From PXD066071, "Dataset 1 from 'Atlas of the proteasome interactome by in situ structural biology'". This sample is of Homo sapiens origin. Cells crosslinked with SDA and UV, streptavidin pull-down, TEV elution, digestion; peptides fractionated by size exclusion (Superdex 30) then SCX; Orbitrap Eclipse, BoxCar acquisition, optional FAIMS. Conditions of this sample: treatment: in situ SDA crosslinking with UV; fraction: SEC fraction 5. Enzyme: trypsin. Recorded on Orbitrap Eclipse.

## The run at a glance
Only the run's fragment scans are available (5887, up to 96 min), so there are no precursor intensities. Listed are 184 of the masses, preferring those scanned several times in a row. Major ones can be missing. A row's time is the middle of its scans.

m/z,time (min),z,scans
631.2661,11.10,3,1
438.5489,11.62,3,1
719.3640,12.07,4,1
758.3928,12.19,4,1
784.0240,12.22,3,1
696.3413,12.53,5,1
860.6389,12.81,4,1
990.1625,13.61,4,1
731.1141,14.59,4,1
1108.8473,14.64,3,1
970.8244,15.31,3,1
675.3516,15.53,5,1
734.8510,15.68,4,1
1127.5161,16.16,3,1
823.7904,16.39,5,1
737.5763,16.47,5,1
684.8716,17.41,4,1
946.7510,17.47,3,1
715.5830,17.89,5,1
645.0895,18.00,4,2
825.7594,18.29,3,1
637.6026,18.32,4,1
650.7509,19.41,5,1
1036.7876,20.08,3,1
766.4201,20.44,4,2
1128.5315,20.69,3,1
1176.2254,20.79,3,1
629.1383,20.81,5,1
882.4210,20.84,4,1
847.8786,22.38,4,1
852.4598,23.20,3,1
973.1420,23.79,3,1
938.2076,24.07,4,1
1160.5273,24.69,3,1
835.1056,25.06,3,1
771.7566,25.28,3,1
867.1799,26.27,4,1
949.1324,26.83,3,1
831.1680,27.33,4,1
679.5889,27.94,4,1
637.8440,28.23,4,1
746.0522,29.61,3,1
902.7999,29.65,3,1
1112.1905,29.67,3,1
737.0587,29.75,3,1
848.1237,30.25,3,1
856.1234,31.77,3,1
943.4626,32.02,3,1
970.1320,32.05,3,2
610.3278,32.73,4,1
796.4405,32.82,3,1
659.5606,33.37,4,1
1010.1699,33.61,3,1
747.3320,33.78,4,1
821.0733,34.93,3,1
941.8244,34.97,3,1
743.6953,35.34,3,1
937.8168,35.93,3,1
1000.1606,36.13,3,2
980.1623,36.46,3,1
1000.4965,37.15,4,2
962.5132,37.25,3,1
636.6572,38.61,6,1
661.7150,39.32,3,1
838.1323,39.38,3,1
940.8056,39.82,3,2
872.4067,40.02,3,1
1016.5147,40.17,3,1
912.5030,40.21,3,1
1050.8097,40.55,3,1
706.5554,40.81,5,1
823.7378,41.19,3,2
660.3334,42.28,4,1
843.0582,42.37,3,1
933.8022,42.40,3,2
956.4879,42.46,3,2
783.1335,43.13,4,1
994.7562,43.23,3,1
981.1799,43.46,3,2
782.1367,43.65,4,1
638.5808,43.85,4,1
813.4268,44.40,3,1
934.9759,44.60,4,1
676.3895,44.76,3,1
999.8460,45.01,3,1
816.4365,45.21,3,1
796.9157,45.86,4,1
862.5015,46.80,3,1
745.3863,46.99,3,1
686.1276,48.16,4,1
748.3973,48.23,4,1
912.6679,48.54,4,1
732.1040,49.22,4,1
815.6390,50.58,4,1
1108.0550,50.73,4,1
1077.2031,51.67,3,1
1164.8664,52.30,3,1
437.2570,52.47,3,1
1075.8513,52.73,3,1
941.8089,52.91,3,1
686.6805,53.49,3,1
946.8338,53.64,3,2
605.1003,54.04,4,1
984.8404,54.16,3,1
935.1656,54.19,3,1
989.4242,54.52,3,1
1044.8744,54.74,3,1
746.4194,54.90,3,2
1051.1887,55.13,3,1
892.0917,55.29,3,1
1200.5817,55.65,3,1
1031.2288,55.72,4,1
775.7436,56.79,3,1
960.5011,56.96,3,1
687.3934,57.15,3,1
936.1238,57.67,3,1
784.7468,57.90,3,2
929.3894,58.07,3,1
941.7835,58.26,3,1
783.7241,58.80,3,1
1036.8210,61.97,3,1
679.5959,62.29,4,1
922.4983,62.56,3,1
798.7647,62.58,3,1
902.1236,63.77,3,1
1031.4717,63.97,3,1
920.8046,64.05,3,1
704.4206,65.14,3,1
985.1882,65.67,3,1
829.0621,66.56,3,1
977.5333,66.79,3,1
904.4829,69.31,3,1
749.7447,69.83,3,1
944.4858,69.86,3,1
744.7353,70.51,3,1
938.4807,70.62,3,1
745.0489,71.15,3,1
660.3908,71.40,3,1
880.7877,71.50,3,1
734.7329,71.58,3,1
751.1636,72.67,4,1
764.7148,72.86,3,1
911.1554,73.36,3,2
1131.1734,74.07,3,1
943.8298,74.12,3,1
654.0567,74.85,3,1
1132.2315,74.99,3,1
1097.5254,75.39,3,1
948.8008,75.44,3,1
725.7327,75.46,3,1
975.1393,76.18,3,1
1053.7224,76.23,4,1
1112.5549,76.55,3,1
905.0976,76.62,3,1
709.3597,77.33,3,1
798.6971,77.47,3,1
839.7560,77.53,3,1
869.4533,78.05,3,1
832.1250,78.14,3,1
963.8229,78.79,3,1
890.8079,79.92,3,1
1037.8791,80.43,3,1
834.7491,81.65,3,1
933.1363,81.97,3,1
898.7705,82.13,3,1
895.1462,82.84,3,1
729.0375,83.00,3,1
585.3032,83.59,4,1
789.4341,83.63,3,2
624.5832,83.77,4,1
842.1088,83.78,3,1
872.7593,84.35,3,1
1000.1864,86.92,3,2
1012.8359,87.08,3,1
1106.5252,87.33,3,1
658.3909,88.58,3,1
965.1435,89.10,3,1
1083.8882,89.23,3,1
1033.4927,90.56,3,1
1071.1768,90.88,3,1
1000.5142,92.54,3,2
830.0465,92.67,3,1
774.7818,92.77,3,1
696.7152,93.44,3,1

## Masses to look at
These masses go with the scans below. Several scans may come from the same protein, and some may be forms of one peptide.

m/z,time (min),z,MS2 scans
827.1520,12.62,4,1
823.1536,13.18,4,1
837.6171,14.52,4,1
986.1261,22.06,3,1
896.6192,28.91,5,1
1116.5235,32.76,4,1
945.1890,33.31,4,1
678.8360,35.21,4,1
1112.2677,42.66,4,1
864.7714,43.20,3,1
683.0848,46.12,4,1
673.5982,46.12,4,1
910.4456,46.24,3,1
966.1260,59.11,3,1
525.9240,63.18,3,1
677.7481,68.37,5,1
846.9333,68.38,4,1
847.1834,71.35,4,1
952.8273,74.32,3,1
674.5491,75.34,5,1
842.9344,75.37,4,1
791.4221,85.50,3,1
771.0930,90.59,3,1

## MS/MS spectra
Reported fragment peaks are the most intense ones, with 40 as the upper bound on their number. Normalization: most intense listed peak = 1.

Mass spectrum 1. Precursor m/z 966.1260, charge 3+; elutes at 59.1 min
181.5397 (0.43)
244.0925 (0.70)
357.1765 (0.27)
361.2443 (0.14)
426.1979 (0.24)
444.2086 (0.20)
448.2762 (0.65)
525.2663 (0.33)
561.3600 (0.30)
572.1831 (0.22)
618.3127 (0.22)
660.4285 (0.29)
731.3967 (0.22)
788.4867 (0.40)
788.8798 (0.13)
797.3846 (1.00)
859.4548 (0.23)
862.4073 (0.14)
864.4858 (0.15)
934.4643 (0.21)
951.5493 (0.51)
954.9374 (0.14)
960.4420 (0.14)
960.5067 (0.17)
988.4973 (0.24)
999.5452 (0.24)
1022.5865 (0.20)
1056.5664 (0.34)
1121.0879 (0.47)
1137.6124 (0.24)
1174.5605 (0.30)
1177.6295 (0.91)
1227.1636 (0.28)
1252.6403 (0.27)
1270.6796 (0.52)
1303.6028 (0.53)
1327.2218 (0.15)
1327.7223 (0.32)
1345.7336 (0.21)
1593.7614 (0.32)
Suggested sequence: LLEDFLQEGEEPDEDDAYQVLSTLK
Chance of being right: 99%
Annotated peaks: 361.2443: y3; 448.2762: y4; 561.3600: y5; 572.1831: int PDEDD; 618.3127: b5; 660.4285: y6; 731.3967: b6; 788.4867: y7; 797.3846: y14^2; 859.4548: b7; 951.5493: y8; 954.9374: y17^2; 960.4420: precursor-NH3^3; 960.5067: a8; 988.4973: b8; 1022.5865: y9; 1137.6124: y10; 1174.5605: b10; 1252.6403: y11; 1303.6028: b11; 1593.7614: y14

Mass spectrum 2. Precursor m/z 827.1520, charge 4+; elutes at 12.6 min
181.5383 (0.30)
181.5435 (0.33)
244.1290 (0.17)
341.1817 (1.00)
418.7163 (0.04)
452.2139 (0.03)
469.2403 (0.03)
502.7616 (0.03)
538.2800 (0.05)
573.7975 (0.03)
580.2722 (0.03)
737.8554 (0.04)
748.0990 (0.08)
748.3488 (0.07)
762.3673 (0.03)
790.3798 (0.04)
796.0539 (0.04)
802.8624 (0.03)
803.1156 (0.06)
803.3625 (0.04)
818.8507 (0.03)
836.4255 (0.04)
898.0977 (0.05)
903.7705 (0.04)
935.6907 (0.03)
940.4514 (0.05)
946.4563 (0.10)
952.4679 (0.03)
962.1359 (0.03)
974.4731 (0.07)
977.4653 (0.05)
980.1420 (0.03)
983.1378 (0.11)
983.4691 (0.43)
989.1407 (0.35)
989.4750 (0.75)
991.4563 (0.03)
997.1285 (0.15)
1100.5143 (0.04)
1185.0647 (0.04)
Suggested sequence: QHQDM(ox)PAPRPPGPRPAPPQQEGPPEQQPPQ
Chance of being right: 60%
Annotated peaks: 244.1290: y2; 341.1817: y3; 452.2139: y4-NH3; 469.2403: y4; 580.2722: y5-NH3; 796.0539: b22^3; 903.7705: b25^3; 946.4563: b26^3; 977.4653: y9; 989.1407: b27^3; 989.4750: b27^3 iso1; 1185.0647: b22-NH3^2

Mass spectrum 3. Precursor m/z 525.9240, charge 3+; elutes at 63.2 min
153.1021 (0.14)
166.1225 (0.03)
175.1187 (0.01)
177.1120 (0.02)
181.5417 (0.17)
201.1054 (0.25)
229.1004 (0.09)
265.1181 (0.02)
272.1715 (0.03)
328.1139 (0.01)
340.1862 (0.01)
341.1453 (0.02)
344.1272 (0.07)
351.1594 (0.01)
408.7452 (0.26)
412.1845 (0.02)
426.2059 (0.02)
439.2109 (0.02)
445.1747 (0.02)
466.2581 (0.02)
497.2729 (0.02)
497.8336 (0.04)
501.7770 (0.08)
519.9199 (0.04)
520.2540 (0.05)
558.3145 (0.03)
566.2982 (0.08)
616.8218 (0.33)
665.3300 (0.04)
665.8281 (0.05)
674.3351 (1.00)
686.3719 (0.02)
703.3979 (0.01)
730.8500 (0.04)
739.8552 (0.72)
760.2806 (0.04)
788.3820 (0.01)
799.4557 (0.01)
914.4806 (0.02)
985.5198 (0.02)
Suggested sequence: no confident match

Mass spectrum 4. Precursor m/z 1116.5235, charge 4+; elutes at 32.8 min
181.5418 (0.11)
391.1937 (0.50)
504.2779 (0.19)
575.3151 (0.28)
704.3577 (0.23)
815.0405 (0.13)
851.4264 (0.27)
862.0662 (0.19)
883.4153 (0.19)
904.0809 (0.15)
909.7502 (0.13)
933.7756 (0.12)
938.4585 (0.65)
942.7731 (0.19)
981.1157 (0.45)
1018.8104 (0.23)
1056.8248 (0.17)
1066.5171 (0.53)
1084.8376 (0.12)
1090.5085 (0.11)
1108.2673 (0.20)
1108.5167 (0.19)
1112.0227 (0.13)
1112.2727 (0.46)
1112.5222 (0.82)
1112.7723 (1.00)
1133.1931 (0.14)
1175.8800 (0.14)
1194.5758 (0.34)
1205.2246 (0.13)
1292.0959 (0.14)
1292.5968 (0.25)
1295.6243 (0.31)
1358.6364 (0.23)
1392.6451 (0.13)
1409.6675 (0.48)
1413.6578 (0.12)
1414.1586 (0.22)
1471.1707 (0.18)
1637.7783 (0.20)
Suggested sequence: QTGRPEMVVGWYHSHPGFGC(cam)WLSGVDINTQQSFEALSER
Chance of being right: 90%
Annotated peaks: 391.1937: y3; 504.2779: y4; 575.3151: y5; 704.3577: y6; 851.4264: y7; 883.4153: b15^2; 909.7502: b24^3; 938.4585: y8; 942.7731: b25^3; 981.1157: b26^3; 1018.8104: b27^3; 1056.8248: b28^3; 1066.5171: y9; 1090.5085: b29^3; 1112.0227: precursor-H2O^4; 1112.2727: precursor-NH3^4; 1112.5222: precursor-NH3^4 iso1; 1112.7723: precursor-NH3^4 iso2; 1133.1931: b30^3; 1175.8800: b31^3; 1194.5758: y10; 1292.0959: b22^2; 1292.5968: y23-NH3^2; 1295.6243: y11; 1392.6451: y12-NH3; 1409.6675: y12; 1413.6578: b25^2; 1414.1586: b25^2 iso1; 1471.1707: b26^2; 1637.7783: y14

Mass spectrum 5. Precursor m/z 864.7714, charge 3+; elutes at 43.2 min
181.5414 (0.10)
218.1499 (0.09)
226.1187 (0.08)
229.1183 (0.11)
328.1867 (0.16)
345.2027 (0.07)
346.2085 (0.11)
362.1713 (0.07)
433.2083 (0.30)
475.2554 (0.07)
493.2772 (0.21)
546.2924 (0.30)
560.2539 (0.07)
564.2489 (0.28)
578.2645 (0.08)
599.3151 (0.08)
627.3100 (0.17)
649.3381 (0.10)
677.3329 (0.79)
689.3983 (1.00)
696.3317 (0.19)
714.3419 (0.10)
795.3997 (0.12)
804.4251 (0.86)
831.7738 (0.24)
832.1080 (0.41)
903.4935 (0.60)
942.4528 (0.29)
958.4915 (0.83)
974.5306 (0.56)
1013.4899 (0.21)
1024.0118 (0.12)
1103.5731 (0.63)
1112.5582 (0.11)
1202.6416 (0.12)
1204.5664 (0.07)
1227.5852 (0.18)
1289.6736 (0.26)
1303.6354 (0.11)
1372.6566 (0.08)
Suggested sequence: IDVFAMPQSGTGVSVEAVDPVFQAK
Chance of being right: 99%
Annotated peaks: 218.1499: y2; 226.1187: int PQ; 229.1183: b2; 328.1867: b3; 345.2027: y6^2; 346.2085: y3; 362.1713: int DVF; 433.2083: int DVFA; 475.2554: b4; 493.2772: y4; 546.2924: b5; 649.3381: a6; 677.3329: b6; 689.3983: y6; 804.4251: y7; 903.4935: y8; 958.4915: y19^2; 974.5306: y9; 1024.0118: y20^2; 1103.5731: y10; 1202.6416: y11; 1204.5664: b12; 1289.6736: y12; 1303.6354: b13; 1372.6566: b14-H2O

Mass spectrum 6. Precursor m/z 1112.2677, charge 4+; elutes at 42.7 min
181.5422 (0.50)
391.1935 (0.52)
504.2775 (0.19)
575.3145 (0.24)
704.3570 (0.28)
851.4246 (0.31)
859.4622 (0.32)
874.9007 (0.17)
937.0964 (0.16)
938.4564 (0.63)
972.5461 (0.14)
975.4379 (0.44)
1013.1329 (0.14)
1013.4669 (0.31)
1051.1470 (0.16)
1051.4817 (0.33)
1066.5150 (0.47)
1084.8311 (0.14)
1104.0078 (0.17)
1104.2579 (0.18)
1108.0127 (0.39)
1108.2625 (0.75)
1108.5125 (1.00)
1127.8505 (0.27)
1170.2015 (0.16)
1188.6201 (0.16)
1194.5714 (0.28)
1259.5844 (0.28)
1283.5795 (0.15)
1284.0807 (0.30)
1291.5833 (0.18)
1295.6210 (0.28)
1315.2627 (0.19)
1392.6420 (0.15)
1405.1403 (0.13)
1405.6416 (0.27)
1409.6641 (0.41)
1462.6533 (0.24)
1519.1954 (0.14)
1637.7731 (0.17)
Against scan 4, this peptide measures about 17.02 Da lighter. Shared peaks include that scan's y6, y7, y8, y9, y10, y11, y12 and y14. Shifted by that mass, divided by the ion's charge: that scan's b15^2 to 874.9007, b22^2 to 1283.5795, b25^2 to 1405.1403, b25^3 to 937.0964, b26^2 to 1462.6533.
Suggested sequence: (pyro)-QTGRPEMVVGWYHSHPGFGC(cam)WLSGVDINTQQSFEALSER
Chance of being right: 90%
Annotated peaks: 391.1935: y3; 504.2775: y4; 575.3145: y5; 704.3570: y6; 851.4246: y7; 874.9007: b15^2; 937.0964: b25^3; 938.4564: y8; 975.4379: b26^3; 1013.1329: b27^3; 1013.4669: b27^3 iso1; 1051.1470: b28^3; 1051.4817: b28^3 iso1; 1066.5150: y9; 1084.8311: b29^3; 1108.0127: precursor-NH3^4; 1108.2625: precursor-NH3^4 iso1; 1108.5125: precursor-NH3^4 iso2; 1170.2015: b31^3; 1194.5714: y10; 1283.5795: b22^2; 1284.0807: b22^2 iso1; 1295.6210: y11; 1392.6420: y12-NH3; 1405.1403: b25^2; 1405.6416: b25^2 iso1; 1409.6641: y12; 1462.6533: b26^2; 1519.1954: b27^2; 1637.7731: y14

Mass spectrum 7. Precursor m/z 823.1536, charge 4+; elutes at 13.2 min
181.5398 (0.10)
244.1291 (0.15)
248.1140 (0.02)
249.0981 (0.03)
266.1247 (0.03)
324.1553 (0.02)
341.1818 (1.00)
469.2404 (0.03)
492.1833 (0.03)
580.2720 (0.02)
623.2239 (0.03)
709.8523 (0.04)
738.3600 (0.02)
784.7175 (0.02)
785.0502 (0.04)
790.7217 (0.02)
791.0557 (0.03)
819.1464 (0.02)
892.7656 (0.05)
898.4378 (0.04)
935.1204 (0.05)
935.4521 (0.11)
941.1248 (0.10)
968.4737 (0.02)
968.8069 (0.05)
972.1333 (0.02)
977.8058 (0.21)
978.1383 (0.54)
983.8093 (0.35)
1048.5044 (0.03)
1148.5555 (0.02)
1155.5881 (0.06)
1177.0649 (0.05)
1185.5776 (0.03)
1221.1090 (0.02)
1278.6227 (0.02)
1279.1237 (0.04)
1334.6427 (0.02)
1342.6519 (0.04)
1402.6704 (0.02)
Suggested sequence: QHQDMPAPRPPGPRPAPPQQEGPPEQQPPQ
Chance of being right: 60%
Annotated peaks: 244.1291: y2; 248.1140: b2-H2O; 249.0981: b2-NH3; 266.1247: b2; 324.1553: y3-NH3; 341.1818: y3; 469.2404: y4; 492.1833: b4-NH3; 580.2720: y5-NH3; 623.2239: b5-NH3; 790.7217: b22^3; 791.0557: b22^3 iso1; 898.4378: b25^3; 941.1248: b26^3; 983.8093: b27^3; 1048.5044: b29^3; 1148.5555: b21-NH3^2; 1177.0649: b22-NH3^2; 1185.5776: b22^2; 1402.6704: b26-NH3^2

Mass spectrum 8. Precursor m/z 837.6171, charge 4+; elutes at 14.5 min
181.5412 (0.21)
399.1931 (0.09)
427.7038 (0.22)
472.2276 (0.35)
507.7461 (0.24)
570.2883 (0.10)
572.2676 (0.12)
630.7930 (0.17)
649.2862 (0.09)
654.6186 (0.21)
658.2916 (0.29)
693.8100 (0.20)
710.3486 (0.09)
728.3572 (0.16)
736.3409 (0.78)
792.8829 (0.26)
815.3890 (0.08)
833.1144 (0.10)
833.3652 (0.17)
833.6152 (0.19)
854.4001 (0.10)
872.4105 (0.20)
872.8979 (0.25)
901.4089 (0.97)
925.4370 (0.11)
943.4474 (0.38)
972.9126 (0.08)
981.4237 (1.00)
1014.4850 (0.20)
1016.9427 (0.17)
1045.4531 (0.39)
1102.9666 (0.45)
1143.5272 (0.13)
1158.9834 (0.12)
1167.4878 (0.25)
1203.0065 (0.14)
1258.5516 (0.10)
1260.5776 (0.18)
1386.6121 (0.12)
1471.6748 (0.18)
Suggested sequence: PTGAATASASGAAEDGAC(cam)GC(cam)LPNPGTFEEC(cam)HRK
Chance of being right: 60%
Could also be: TPGAATASASGAAEDGAC(cam)GC(cam)LPNPGTFEEC(cam)HRK (prob. 15%)
Annotated peaks (top candidate): 570.2883: b7; 630.7930: y10^2; 654.6186: y16^3; 710.3486: b9-H2O; 728.3572: b9; 736.3409: y12^2; 792.8829: y13^2; 815.3890: b10; 833.1144: precursor-H2O^4; 833.3652: precursor-NH3^4; 833.6152: precursor-NH3^4 iso1; 854.4001: b11-H2O; 872.4105: b11; 872.8979: y14^2; 901.4089: y15^2; 925.4370: b12-H2O; 943.4474: b12; 972.9126: y16-NH3^2; 981.4237: y16^2; 1014.4850: b13; 1016.9427: y17^2; 1045.4531: y18^2; 1102.9666: y19^2; 1143.5272: b14; 1158.9834: y20-NH3^2; 1167.4878: y20^2; 1203.0065: y21^2; 1258.5516: b15; 1260.5776: y10; 1386.6121: b17; 1471.6748: y12

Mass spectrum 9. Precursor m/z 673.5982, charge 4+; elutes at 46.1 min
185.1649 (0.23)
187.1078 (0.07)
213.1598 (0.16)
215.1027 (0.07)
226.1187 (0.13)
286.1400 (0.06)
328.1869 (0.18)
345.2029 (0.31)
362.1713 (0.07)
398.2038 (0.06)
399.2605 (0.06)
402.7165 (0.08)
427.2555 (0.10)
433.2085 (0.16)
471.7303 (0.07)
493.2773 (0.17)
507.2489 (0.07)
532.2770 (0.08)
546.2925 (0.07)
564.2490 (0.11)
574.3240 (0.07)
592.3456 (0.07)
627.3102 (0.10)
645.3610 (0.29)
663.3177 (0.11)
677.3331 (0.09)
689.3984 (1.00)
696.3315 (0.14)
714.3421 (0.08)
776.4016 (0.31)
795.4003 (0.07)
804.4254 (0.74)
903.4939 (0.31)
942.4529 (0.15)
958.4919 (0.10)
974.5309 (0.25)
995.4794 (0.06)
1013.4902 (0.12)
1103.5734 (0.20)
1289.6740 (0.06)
Against scan 5, this peptide measures about 99.07 Da heavier. Recurring here: scan 5's y6, y6^2, y7, y8, y9, y10, y12 and y19^2. Shifted by that mass: scan 5's b2 to 328.1869 (b3 here), b3 to 427.2555 (b4 here), b4 to 574.3240 (b5 here), b5 to 645.3610 (b6 here), b6 to 776.4016 (b7 here).
Suggested sequence: VIDVFAMPQSGTGVSVEAVDPVFQAK
Chance of being right: 99%
Annotated peaks: 185.1649: a2; 187.1078: int VS; 213.1598: b2; 215.1027: int DV; 226.1187: int PQ; 286.1400: int AVD; 328.1869: b3; 345.2029: y6^2; 362.1713: int DVF; 399.2605: a4; 402.7165: y7^2; 427.2555: b4; 433.2085: int DVFA; 493.2773: y4; 574.3240: b5; 592.3456: y5; 645.3610: b6; 689.3984: y6; 776.4016: b7; 804.4254: y7; 903.4939: y8; 958.4919: y19^2; 974.5309: y9; 1103.5734: y10; 1289.6740: y12

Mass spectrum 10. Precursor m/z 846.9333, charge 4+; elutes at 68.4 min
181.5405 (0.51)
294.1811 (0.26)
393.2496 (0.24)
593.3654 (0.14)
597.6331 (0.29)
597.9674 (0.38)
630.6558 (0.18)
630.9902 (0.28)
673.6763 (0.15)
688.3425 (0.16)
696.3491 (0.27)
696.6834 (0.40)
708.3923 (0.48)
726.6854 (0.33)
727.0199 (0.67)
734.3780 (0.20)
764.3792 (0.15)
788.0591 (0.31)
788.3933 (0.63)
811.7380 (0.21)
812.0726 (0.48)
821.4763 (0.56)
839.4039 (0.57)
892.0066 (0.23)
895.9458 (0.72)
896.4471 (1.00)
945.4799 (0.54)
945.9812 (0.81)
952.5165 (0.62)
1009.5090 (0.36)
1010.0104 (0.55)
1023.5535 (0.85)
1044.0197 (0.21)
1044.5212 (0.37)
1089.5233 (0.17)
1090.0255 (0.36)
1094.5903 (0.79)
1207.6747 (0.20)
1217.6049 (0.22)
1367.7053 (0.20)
Suggested sequence: RHLEEHVDVLM(ox)TSNIVQC(cam)LAAMLDTVVFK
Chance of being right: 99%
Annotated peaks: 294.1811: y2; 393.2496: y3; 593.3654: y5; 597.6331: b15^3; 597.9674: b15^3 iso1; 630.6558: b16^3; 630.9902: b16^3 iso1; 688.3425: b11^2; 708.3923: y6; 726.6854: b18^3; 727.0199: b18^3 iso1; 764.3792: b19^3; 788.0591: b20^3; 788.3933: b20^3 iso1; 811.7380: b21^3; 812.0726: b21^3 iso1; 821.4763: y7; 839.4039: b14^2; 895.9458: b15^2; 896.4471: b15^2 iso1; 945.4799: b16^2; 945.9812: b16^2 iso1; 952.5165: y8; 1009.5090: b17^2; 1010.0104: b17^2 iso1; 1023.5535: y9; 1089.5233: b18^2; 1090.0255: b18^2 iso1; 1094.5903: y10; 1207.6747: y11; 1367.7053: y12

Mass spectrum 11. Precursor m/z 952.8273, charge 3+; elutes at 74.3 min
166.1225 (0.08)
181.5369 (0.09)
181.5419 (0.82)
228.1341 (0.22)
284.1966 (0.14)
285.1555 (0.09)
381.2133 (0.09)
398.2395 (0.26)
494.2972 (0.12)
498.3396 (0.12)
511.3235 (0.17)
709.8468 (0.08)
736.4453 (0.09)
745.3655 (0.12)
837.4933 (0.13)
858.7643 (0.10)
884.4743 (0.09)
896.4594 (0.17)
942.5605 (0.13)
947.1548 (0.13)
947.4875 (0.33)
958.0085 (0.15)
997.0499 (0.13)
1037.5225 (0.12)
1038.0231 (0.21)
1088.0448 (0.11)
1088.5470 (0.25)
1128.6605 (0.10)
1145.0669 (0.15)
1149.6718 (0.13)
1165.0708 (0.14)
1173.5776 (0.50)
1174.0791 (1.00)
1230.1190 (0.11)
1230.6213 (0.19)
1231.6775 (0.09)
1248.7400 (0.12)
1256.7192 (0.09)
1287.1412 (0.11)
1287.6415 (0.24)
Suggested sequence: GLINLGNTC(cam)FMNC(cam)IVQALTHTPILR
Chance of being right: 45%
Could also be: GLINLGNTC(cam)FMNC(cam)IVQALTHTPLLR (prob. 45%)
Annotated peaks (top candidate): 284.1966: b3; 285.1555: int NLG; 381.2133: b4-NH3; 398.2395: b4; 494.2972: b5-NH3; 498.3396: y4; 511.3235: b5; 736.4453: y6; 837.4933: y7; 947.1548: precursor-NH3^3; 947.4875: precursor-NH3^3 iso1; 1037.5225: y17^2; 1038.0231: y17^2 iso1; 1088.0448: y18^2; 1088.5470: y18^2 iso1; 1145.0669: y19^2; 1149.6718: y10; 1165.0708: y20-NH3^2; 1173.5776: y20^2; 1174.0791: y20^2 iso1; 1230.1190: y21^2; 1230.6213: y21^2 iso1; 1248.7400: y11; 1287.1412: y22^2; 1287.6415: y22^2 iso1

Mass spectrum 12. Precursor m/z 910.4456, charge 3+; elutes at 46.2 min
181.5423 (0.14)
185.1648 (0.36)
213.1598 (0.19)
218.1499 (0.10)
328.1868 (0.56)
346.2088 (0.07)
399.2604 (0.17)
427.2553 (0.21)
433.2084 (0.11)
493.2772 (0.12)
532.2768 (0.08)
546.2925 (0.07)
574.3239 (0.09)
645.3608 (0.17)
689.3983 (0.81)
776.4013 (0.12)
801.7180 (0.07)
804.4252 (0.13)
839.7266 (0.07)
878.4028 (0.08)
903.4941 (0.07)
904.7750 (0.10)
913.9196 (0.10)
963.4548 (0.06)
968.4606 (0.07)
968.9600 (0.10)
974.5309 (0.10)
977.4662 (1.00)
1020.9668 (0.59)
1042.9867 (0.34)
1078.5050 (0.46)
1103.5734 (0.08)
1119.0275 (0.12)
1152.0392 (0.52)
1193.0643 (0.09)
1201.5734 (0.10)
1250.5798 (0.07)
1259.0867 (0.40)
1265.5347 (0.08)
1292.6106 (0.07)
Compared with scan 9, the neutral mass is about 37.95 Da heavier. The peaks in common include scan 9's b5, b6, b7, y4, y6, y7, y8 and y9. Shifted by that mass, divided by the ion's charge: that scan's y19^2 to 977.4662.
Suggested sequence: VIDVFAMPQSGTGVSVEAVDPVFQAK and a potassium ion in place of a proton (+37.956 Da), position not fixed by the fragments
Chance of being right: 90%
Annotated peaks: 185.1648: a2; 213.1598: b2; 218.1499: y2; 328.1868: b3; 346.2088: y3; 399.2604: a4; 427.2553: b4; 433.2084: int DVFA; 493.2772: y4; 574.3239: b5; 645.3608: b6; 689.3983: y6; 776.4013: b7; 804.4252: y7; 839.7266: y24^3; 903.4941: y8; 904.7750: precursor-NH3^3; 968.4606: y19-H2O^2; 968.9600: y19-NH3^2; 974.5309: y9; 977.4662: y19^2; 1042.9867: y20^2; 1078.5050: y21^2; 1152.0392: y22^2; 1193.0643: y23-NH3^2; 1201.5734: y23^2; 1250.5798: y24-NH3^2; 1259.0867: y24^2

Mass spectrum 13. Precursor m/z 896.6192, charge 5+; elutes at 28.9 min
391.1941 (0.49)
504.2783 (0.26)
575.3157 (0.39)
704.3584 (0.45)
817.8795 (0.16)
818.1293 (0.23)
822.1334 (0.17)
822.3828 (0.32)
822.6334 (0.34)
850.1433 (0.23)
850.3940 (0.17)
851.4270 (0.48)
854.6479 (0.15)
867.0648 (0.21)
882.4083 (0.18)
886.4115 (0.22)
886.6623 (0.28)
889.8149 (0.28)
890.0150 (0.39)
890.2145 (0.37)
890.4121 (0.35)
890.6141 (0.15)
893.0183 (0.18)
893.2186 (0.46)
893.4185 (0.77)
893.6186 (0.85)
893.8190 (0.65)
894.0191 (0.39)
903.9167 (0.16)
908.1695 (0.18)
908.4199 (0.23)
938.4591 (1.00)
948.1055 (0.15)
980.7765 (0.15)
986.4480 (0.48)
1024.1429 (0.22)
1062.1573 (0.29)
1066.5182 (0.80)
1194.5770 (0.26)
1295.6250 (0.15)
Relative to scan 4, this peptide measures about 15.99 Da heavier. Recurring here: that scan's y4, y5, y6, y7, y8, y9, y10 and y11. Moved by the same mass, divided by the ion's charge: that scan's b25^3 to 948.1055, b26^3 to 986.4480, b27^3 to 1024.1429, b28^3 to 1062.1573.
Suggested sequence: QTGRPEM(ox)VVGWYHSHPGFGC(cam)WLSGVDINTQQSFEALSER
Chance of being right: 85%
Annotated peaks: 391.1941: y3; 504.2783: y4; 575.3157: y5; 704.3584: y6; 851.4270: y7; 867.0648: b22^3; 882.4083: b15-H2O^2; 893.0183: precursor-H2O^5; 893.2186: precursor-NH3^5; 893.4185: precursor-NH3^5 iso1; 893.6186: precursor-NH3^5 iso2; 893.8190: precursor-NH3^5 iso3; 938.4591: y8; 948.1055: b25^3; 986.4480: b26^3; 1024.1429: b27^3; 1062.1573: b28^3; 1066.5182: y9; 1194.5770: y10; 1295.6250: y11

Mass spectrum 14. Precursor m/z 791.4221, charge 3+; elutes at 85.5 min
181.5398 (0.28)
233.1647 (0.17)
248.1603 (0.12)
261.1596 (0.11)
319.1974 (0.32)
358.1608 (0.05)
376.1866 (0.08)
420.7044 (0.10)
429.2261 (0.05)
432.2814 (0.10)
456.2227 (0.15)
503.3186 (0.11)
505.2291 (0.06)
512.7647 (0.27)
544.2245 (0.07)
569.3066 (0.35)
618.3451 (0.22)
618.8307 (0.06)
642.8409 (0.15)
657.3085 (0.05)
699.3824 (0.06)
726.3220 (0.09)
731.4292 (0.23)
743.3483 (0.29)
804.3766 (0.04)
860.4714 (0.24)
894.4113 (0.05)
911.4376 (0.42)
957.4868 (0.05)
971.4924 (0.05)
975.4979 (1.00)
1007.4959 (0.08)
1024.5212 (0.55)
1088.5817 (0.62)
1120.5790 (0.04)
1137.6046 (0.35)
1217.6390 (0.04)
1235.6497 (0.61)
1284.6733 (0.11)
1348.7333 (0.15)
Suggested sequence: VGEIHVKTLEEILLERAS(ph)QK
Chance of being right: 50%
Annotated peaks: 456.2227: y7^2; 512.7647: y8^2; 569.3066: y9^2; 894.4113: y7-NH3; 911.4376: y7; 1007.4959: y8-NH3; 1024.5212: y8; 1120.5790: y9-NH3; 1137.6046: y9

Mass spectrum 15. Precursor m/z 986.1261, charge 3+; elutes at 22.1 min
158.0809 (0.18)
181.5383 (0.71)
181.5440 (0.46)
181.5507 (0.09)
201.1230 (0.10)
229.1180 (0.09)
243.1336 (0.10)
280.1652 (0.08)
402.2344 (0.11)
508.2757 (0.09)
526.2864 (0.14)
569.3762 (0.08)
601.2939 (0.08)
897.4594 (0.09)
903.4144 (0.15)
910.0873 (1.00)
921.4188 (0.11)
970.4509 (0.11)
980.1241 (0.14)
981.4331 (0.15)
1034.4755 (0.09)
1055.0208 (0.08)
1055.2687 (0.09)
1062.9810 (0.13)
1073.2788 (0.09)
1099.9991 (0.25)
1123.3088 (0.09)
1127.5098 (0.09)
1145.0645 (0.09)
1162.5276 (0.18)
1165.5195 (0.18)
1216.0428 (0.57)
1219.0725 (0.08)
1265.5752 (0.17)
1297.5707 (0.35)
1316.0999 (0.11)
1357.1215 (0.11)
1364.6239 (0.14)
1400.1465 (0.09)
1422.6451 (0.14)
Suggested sequence: IEEFLAQFQSLDETKEEEDASGSQPK via the M+1 peak
Chance of being right: 60%
Annotated peaks: 243.1336: b2; 980.1241: precursor-NH3^3; 1062.9810: y19^2; 1162.5276: y21^2; 1219.0725: y22^2; 1357.1215: y24^2

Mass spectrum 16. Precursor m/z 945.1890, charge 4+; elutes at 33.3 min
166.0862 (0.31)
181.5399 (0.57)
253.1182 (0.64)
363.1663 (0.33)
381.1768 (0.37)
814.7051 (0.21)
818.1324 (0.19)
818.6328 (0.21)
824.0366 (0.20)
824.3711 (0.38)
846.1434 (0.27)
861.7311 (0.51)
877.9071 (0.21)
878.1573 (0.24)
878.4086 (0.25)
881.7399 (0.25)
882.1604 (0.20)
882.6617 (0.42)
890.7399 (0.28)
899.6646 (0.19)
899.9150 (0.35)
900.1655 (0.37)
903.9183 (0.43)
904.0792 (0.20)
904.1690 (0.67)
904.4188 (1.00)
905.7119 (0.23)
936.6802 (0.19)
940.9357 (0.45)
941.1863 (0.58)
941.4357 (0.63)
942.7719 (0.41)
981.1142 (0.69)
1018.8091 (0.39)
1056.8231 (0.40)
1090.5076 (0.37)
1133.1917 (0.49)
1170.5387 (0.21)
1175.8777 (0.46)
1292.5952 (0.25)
Against scan 4, the neutral mass is about 685.34 Da lighter. Shared peaks include that scan's b25^3, b26^3, b27^3, b28^3, b29^3, b30^3 and b31^3. Shifted by that mass: scan 4's y7 to 166.0862 (y1 here), y8 to 253.1182 (y2 here), y9 to 381.1768 (y3 here).
Suggested sequence: QTGRPEMVVGWYHSHPGFGC(cam)WLSGVDINTQQSF
Chance of being right: 90%
Annotated peaks: 166.0862: y1; 253.1182: y2; 363.1663: y3-H2O; 381.1768: y3; 824.0366: b21^3; 824.3711: b21^3 iso1; 861.7311: b22^3; 890.7399: b23^3; 940.9357: precursor-NH3^4; 941.1863: precursor-NH3^4 iso1; 941.4357: precursor-NH3^4 iso2; 942.7719: b25^3; 981.1142: b26^3; 1018.8091: b27^3; 1056.8231: b28^3; 1090.5076: b29^3; 1133.1917: b30^3; 1175.8777: b31^3

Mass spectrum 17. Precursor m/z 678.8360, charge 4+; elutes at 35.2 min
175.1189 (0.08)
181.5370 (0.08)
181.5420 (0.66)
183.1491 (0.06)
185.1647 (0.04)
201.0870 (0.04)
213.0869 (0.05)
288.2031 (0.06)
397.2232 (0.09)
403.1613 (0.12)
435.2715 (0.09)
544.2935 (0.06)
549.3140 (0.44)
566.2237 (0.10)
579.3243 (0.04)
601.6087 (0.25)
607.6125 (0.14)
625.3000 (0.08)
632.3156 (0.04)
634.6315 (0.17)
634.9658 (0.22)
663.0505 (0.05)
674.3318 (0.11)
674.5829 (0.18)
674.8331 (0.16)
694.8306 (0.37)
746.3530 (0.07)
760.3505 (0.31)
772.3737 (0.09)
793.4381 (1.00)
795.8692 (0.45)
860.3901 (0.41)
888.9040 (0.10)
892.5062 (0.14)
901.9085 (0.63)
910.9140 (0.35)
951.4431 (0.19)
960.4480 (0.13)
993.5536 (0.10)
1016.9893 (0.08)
Suggested sequence: VGATHIVTGHNADDMAETVLMNFLR
Chance of being right: 99%
Annotated peaks: 175.1189: y1; 201.0870: int AE; 288.2031: y2; 397.2232: y6^2; 435.2715: y3; 549.3140: y4; 579.3243: b6; 607.6125: b18^3; 674.3318: precursor-H2O^4; 674.5829: precursor-NH3^4; 674.8331: precursor-NH3^4 iso1; 694.8306: b14^2; 760.3505: b15^2; 793.4381: y6; 795.8692: b16^2; 860.3901: b17^2; 892.5062: y7; 901.9085: b18-H2O^2; 910.9140: b18^2; 951.4431: b19-H2O^2; 960.4480: b19^2; 993.5536: y8; 1016.9893: b20^2

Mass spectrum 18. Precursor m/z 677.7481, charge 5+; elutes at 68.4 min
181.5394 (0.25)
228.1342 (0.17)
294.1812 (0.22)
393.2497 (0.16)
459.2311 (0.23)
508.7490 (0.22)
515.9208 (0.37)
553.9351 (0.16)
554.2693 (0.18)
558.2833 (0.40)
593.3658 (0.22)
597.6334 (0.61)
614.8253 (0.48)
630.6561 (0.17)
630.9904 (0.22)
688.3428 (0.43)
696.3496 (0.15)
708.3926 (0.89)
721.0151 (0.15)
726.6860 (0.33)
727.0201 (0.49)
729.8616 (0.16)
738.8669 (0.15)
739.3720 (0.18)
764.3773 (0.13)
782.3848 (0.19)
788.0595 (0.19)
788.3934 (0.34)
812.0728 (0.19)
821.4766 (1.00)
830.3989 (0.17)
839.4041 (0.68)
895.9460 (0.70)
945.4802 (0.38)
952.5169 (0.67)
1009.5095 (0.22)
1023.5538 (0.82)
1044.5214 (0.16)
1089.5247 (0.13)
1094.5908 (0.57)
The same neutral mass as scan 10, in a different charge state and at about the same time. The peaks in common include that scan's y2, y3, y5, y6, y7, y8, y9 and y10.
Suggested sequence: RHLEEHVDVLM(ox)TSNIVQC(cam)LAAMLDTVVFK
Chance of being right: 99%
Annotated peaks: 228.1342: int NI; 294.1812: y2; 393.2497: y3; 459.2311: b11^3; 508.7490: b8^2; 558.2833: b9^2; 593.3658: y5; 597.6334: b15^3; 614.8253: b10^2; 630.6561: b16^3; 630.9904: b16^3 iso1; 688.3428: b11^2; 708.3926: y6; 726.6860: b18^3; 727.0201: b18^3 iso1; 729.8616: b12-H2O^2; 738.8669: b12^2; 739.3720: b12^2 iso1; 764.3773: b19^3; 782.3848: b13^2; 788.0595: b20^3; 788.3934: b20^3 iso1; 821.4766: y7; 830.3989: b14-H2O^2; 839.4041: b14^2; 895.9460: b15^2; 945.4802: b16^2; 952.5169: y8; 1009.5095: b17^2; 1023.5538: y9; 1089.5247: b18^2; 1094.5908: y10

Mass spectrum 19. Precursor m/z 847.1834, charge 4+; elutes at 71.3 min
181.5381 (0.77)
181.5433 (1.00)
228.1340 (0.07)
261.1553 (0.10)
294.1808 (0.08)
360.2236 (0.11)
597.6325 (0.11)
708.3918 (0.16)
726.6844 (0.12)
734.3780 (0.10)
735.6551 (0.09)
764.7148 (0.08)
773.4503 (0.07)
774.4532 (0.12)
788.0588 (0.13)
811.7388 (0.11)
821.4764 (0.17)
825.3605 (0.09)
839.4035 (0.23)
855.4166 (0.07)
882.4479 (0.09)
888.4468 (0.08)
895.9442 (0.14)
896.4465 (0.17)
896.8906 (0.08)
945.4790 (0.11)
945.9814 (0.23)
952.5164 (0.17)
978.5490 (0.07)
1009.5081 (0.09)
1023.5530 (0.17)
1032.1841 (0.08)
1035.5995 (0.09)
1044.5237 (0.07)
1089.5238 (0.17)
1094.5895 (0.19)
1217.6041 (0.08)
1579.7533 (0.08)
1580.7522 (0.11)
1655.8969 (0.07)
Suggested sequence: RHLEEHVDVLM(ox)TSNIVQC(cam)LAAMLDTVVFK via the M+1 peak
Chance of being right: 90%
Annotated peaks: 228.1340: int NI; 294.1808: y2; 597.6325: b15^3; 708.3918: y6; 726.6844: b18^3; 788.0588: b20^3; 811.7388: b21^3; 821.4764: y7; 839.4035: b14^2; 855.4166: b22^3; 895.9442: b15^2; 896.4465: b15^2 iso1; 945.4790: b16^2; 945.9814: b16^2 iso1; 952.5164: y8; 1009.5081: b17^2; 1023.5530: y9; 1089.5238: b18^2; 1094.5895: y10

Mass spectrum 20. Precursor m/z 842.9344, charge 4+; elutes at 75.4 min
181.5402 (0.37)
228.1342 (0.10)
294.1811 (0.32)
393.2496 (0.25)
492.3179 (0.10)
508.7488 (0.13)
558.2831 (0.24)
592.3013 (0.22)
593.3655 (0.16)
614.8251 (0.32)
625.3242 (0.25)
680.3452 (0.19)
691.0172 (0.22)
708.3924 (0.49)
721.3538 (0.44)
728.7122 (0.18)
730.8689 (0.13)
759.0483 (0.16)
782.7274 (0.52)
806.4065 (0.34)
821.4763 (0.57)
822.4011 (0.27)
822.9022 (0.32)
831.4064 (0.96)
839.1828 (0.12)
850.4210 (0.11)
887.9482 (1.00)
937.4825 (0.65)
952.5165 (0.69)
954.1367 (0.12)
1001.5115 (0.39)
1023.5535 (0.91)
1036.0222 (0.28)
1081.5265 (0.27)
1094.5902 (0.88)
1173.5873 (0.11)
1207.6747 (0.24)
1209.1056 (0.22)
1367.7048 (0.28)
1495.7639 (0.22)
Against scan 10, this peptide measures about 16.00 Da lighter. Shared peaks include scan 10's y5, y6, y7, y8, y9, y10, y11 and y12. Shifted by that mass, divided by the ion's charge: scan 10's b11^2 to 680.3452, b14^2 to 831.4064, b15^2 to 887.9482, b15^3 to 592.3013, b16^2 to 937.4825.
Suggested sequence: RHLEEHVDVLMTSNIVQC(cam)LAAMLDTVVFK
Chance of being right: 99%
Annotated peaks: 228.1342: int NI; 294.1811: y2; 393.2496: y3; 492.3179: y4; 508.7488: b8^2; 558.2831: b9^2; 592.3013: b15^3; 593.3655: y5; 614.8251: b10^2; 625.3242: b16^3; 680.3452: b11^2; 708.3924: y6; 721.3538: b18^3; 730.8689: b12^2; 759.0483: b19^3; 782.7274: b20^3; 806.4065: b21^3; 821.4763: y7; 822.4011: b14-H2O^2; 822.9022: b14-H2O^2 iso1; 831.4064: b14^2; 887.9482: b15^2; 937.4825: b16^2; 952.5165: y8; 1001.5115: b17^2; 1023.5535: y9; 1081.5265: b18^2; 1094.5902: y10; 1173.5873: b20^2; 1207.6747: y11; 1209.1056: b21^2; 1367.7048: y12; 1495.7639: y13

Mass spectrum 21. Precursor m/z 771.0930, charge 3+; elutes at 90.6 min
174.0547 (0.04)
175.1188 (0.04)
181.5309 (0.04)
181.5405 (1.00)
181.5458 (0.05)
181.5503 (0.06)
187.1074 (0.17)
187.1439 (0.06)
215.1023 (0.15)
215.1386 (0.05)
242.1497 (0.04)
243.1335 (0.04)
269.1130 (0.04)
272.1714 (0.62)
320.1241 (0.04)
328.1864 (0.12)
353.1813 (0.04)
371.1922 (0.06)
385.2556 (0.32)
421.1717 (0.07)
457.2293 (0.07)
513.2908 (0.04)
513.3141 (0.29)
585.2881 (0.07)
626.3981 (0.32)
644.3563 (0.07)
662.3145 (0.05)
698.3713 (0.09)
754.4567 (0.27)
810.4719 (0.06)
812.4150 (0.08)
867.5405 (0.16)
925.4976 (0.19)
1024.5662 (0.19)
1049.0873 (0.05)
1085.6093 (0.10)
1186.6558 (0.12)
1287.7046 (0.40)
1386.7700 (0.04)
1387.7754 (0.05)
Suggested sequence: DVIEQLNLVTTW(diox)LQLQIPR
Chance of being right: 90%
Annotated peaks: 175.1188: y1; 187.1074: a2; 215.1023: b2; 215.1386: int IE-CO; 242.1497: int QL; 243.1335: int IE; 272.1714: y2; 320.1241: int TW(diox); 328.1864: b3; 353.1813: int IEQ-H2O; 371.1922: int IEQ; 385.2556: y3; 421.1717: int TTW(diox); 457.2293: b4; 513.3141: y4; 585.2881: b5; 626.3981: y5; 644.3563: y10^2; 698.3713: b6; 754.4567: y6; 812.4150: b7; 867.5405: y7; 925.4976: b8; 1024.5662: b9; 1049.0873: y17^2; 1085.6093: y8; 1186.6558: y9; 1287.7046: y10; 1386.7700: y11; 1387.7754: y11 iso1

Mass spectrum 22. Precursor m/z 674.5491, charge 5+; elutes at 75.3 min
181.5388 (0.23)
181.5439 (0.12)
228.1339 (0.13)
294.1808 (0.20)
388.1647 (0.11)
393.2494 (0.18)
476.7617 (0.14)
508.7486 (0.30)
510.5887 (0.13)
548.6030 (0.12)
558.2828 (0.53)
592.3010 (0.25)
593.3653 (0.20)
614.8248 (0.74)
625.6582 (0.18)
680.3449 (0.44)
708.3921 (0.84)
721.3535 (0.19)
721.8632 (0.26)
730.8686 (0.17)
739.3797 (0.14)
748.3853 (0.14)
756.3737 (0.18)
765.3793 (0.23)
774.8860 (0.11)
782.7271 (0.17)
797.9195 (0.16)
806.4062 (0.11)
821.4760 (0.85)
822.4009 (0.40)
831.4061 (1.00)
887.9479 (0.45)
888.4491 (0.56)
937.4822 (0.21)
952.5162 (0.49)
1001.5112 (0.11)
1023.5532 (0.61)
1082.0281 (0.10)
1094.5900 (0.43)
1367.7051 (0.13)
The same neutral mass as scan 20, in a different charge state and at about the same time. Recurring here: that scan's y3, y5, y6, y7, y8, y9, y10 and y12.
Suggested sequence: RHLEEHVDVLMTSNIVQC(cam)LAAMLDTVVFK
Chance of being right: 99%
Annotated peaks: 228.1339: int NI; 294.1808: y2; 388.1647: int VQC(cam); 393.2494: y3; 476.7617: y8^2; 508.7486: b8^2; 558.2828: b9^2; 592.3010: b15^3; 593.3653: y5; 614.8248: b10^2; 680.3449: b11^2; 708.3921: y6; 721.3535: b18^3; 721.8632: b12-H2O^2; 730.8686: b12^2; 739.3797: y13-H2O^2; 748.3853: y13^2; 765.3793: b13-H2O^2; 782.7271: b20^3; 797.9195: y14^2; 806.4062: b21^3; 821.4760: y7; 822.4009: b14-H2O^2; 831.4061: b14^2; 887.9479: b15^2; 888.4491: b15^2 iso1; 937.4822: b16^2; 952.5162: y8; 1001.5112: b17^2; 1023.5532: y9; 1094.5900: y10; 1367.7051: y12

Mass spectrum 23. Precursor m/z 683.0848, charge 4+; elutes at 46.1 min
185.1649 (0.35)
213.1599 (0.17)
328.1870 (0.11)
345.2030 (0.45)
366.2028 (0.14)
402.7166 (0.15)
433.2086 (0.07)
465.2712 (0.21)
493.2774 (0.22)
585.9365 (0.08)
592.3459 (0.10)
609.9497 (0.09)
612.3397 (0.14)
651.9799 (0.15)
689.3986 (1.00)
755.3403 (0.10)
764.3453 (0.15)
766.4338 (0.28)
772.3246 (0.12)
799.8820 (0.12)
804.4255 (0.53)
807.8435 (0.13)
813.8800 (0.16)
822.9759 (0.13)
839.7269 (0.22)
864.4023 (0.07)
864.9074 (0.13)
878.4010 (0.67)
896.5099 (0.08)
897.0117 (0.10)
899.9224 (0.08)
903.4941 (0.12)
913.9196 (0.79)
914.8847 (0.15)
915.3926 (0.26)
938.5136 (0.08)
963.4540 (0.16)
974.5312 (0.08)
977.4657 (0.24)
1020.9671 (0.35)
Suggested sequence: VIDVFAMPQSGTGVSVEAVDPVFQAK with a calcium ion in place of two protons (+37.947 Da) (unlocalised)
Chance of being right: 40%
Annotated peaks: 185.1649: a2; 213.1599: b2; 328.1870: b3; 345.2030: y6^2; 402.7166: y7^2; 433.2086: int DVFA; 493.2774: y4; 592.3459: y5; 689.3986: y6; 804.4255: y7; 864.9074: y17^2; 903.4941: y8; 974.5312: y9; 977.4657: y19^2

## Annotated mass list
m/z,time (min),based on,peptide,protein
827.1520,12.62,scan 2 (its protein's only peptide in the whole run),QHQDM(ox)PAPRPPGPRPAPPQQEGPPEQQPPQ (uncertain),"SEL1L, if the peptide is right (rests on one peptide)"
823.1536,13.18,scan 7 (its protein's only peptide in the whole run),QHQDMPAPRPPGPRPAPPQQEGPPEQQPPQ (uncertain),"SEL1L, if the peptide is right (rests on one peptide)"
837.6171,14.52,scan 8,PTGAATASASGAAEDGAC(cam)GC(cam)LPNPGTFEEC(cam)HRK (uncertain),-
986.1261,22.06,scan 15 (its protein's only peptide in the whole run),IEEFLAQFQSLDETKEEEDASGSQPK via the M+1 peak (uncertain),"ORC3, if the peptide is right (rests on one peptide)"
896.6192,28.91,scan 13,QTGRPEM(ox)VVGWYHSHPGFGC(cam)WLSGVDINTQQSFEALSER,PSMD14
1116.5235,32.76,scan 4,QTGRPEMVVGWYHSHPGFGC(cam)WLSGVDINTQQSFEALSER,PSMD14
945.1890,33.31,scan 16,QTGRPEMVVGWYHSHPGFGC(cam)WLSGVDINTQQSF,PSMD14
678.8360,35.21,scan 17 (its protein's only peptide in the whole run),VGATHIVTGHNADDMAETVLMNFLR,CTU1 (rests on one peptide)
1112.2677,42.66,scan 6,(pyro)-QTGRPEMVVGWYHSHPGFGC(cam)WLSGVDINTQQSFEALSER,PSMD14
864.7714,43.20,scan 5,IDVFAMPQSGTGVSVEAVDPVFQAK,PSMD14
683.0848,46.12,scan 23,VIDVFAMPQSGTGVSVEAVDPVFQAK + a calcium ion in place of two protons (+37.947 Da) (site open) (only a guess),"PSMD14, if the peptide is right"
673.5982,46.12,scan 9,VIDVFAMPQSGTGVSVEAVDPVFQAK,PSMD14
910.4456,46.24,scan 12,"VIDVFAMPQSGTGVSVEAVDPVFQAK plus a potassium ion in place of a proton (+37.956 Da), site not determined",PSMD14
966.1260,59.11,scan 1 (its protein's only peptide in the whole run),LLEDFLQEGEEPDEDDAYQVLSTLK,STAG2 (rests on one peptide)
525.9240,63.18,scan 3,unknown,-
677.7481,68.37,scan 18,RHLEEHVDVLM(ox)TSNIVQC(cam)LAAMLDTVVFK,PSMD14
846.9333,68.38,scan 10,RHLEEHVDVLM(ox)TSNIVQC(cam)LAAMLDTVVFK,PSMD14
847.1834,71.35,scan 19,RHLEEHVDVLM(ox)TSNIVQC(cam)LAAMLDTVVFK via the M+1 peak,PSMD14
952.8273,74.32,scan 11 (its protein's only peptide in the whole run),GLINLGNTC(cam)FMNC(cam)IVQALTHTPILR (I or L uncertain),USP27X (or a close relative) (rests on one peptide)
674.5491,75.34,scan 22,RHLEEHVDVLMTSNIVQC(cam)LAAMLDTVVFK,PSMD14
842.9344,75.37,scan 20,RHLEEHVDVLMTSNIVQC(cam)LAAMLDTVVFK,PSMD14
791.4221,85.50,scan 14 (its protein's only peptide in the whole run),VGEIHVKTLEEILLERAS(ph)QK (uncertain),"ZC3H11A, if the peptide is right (rests on one peptide)"
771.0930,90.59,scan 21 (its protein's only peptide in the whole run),DVIEQLNLVTTW(diox)LQLQIPR,PSME1 (rests on one peptide)

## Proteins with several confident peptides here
- Scans 4, 5, 6, 9, 10, 12, 13, 16, 18, 19, 20 and 22: 5 peptides of 26S proteasome non-ATPase regulatory subunit 14 (PSMD14, O00487). These scans cover residues 69-94, 101-139 and 282-310 of its 310 residues. Scan 23 may belong here too.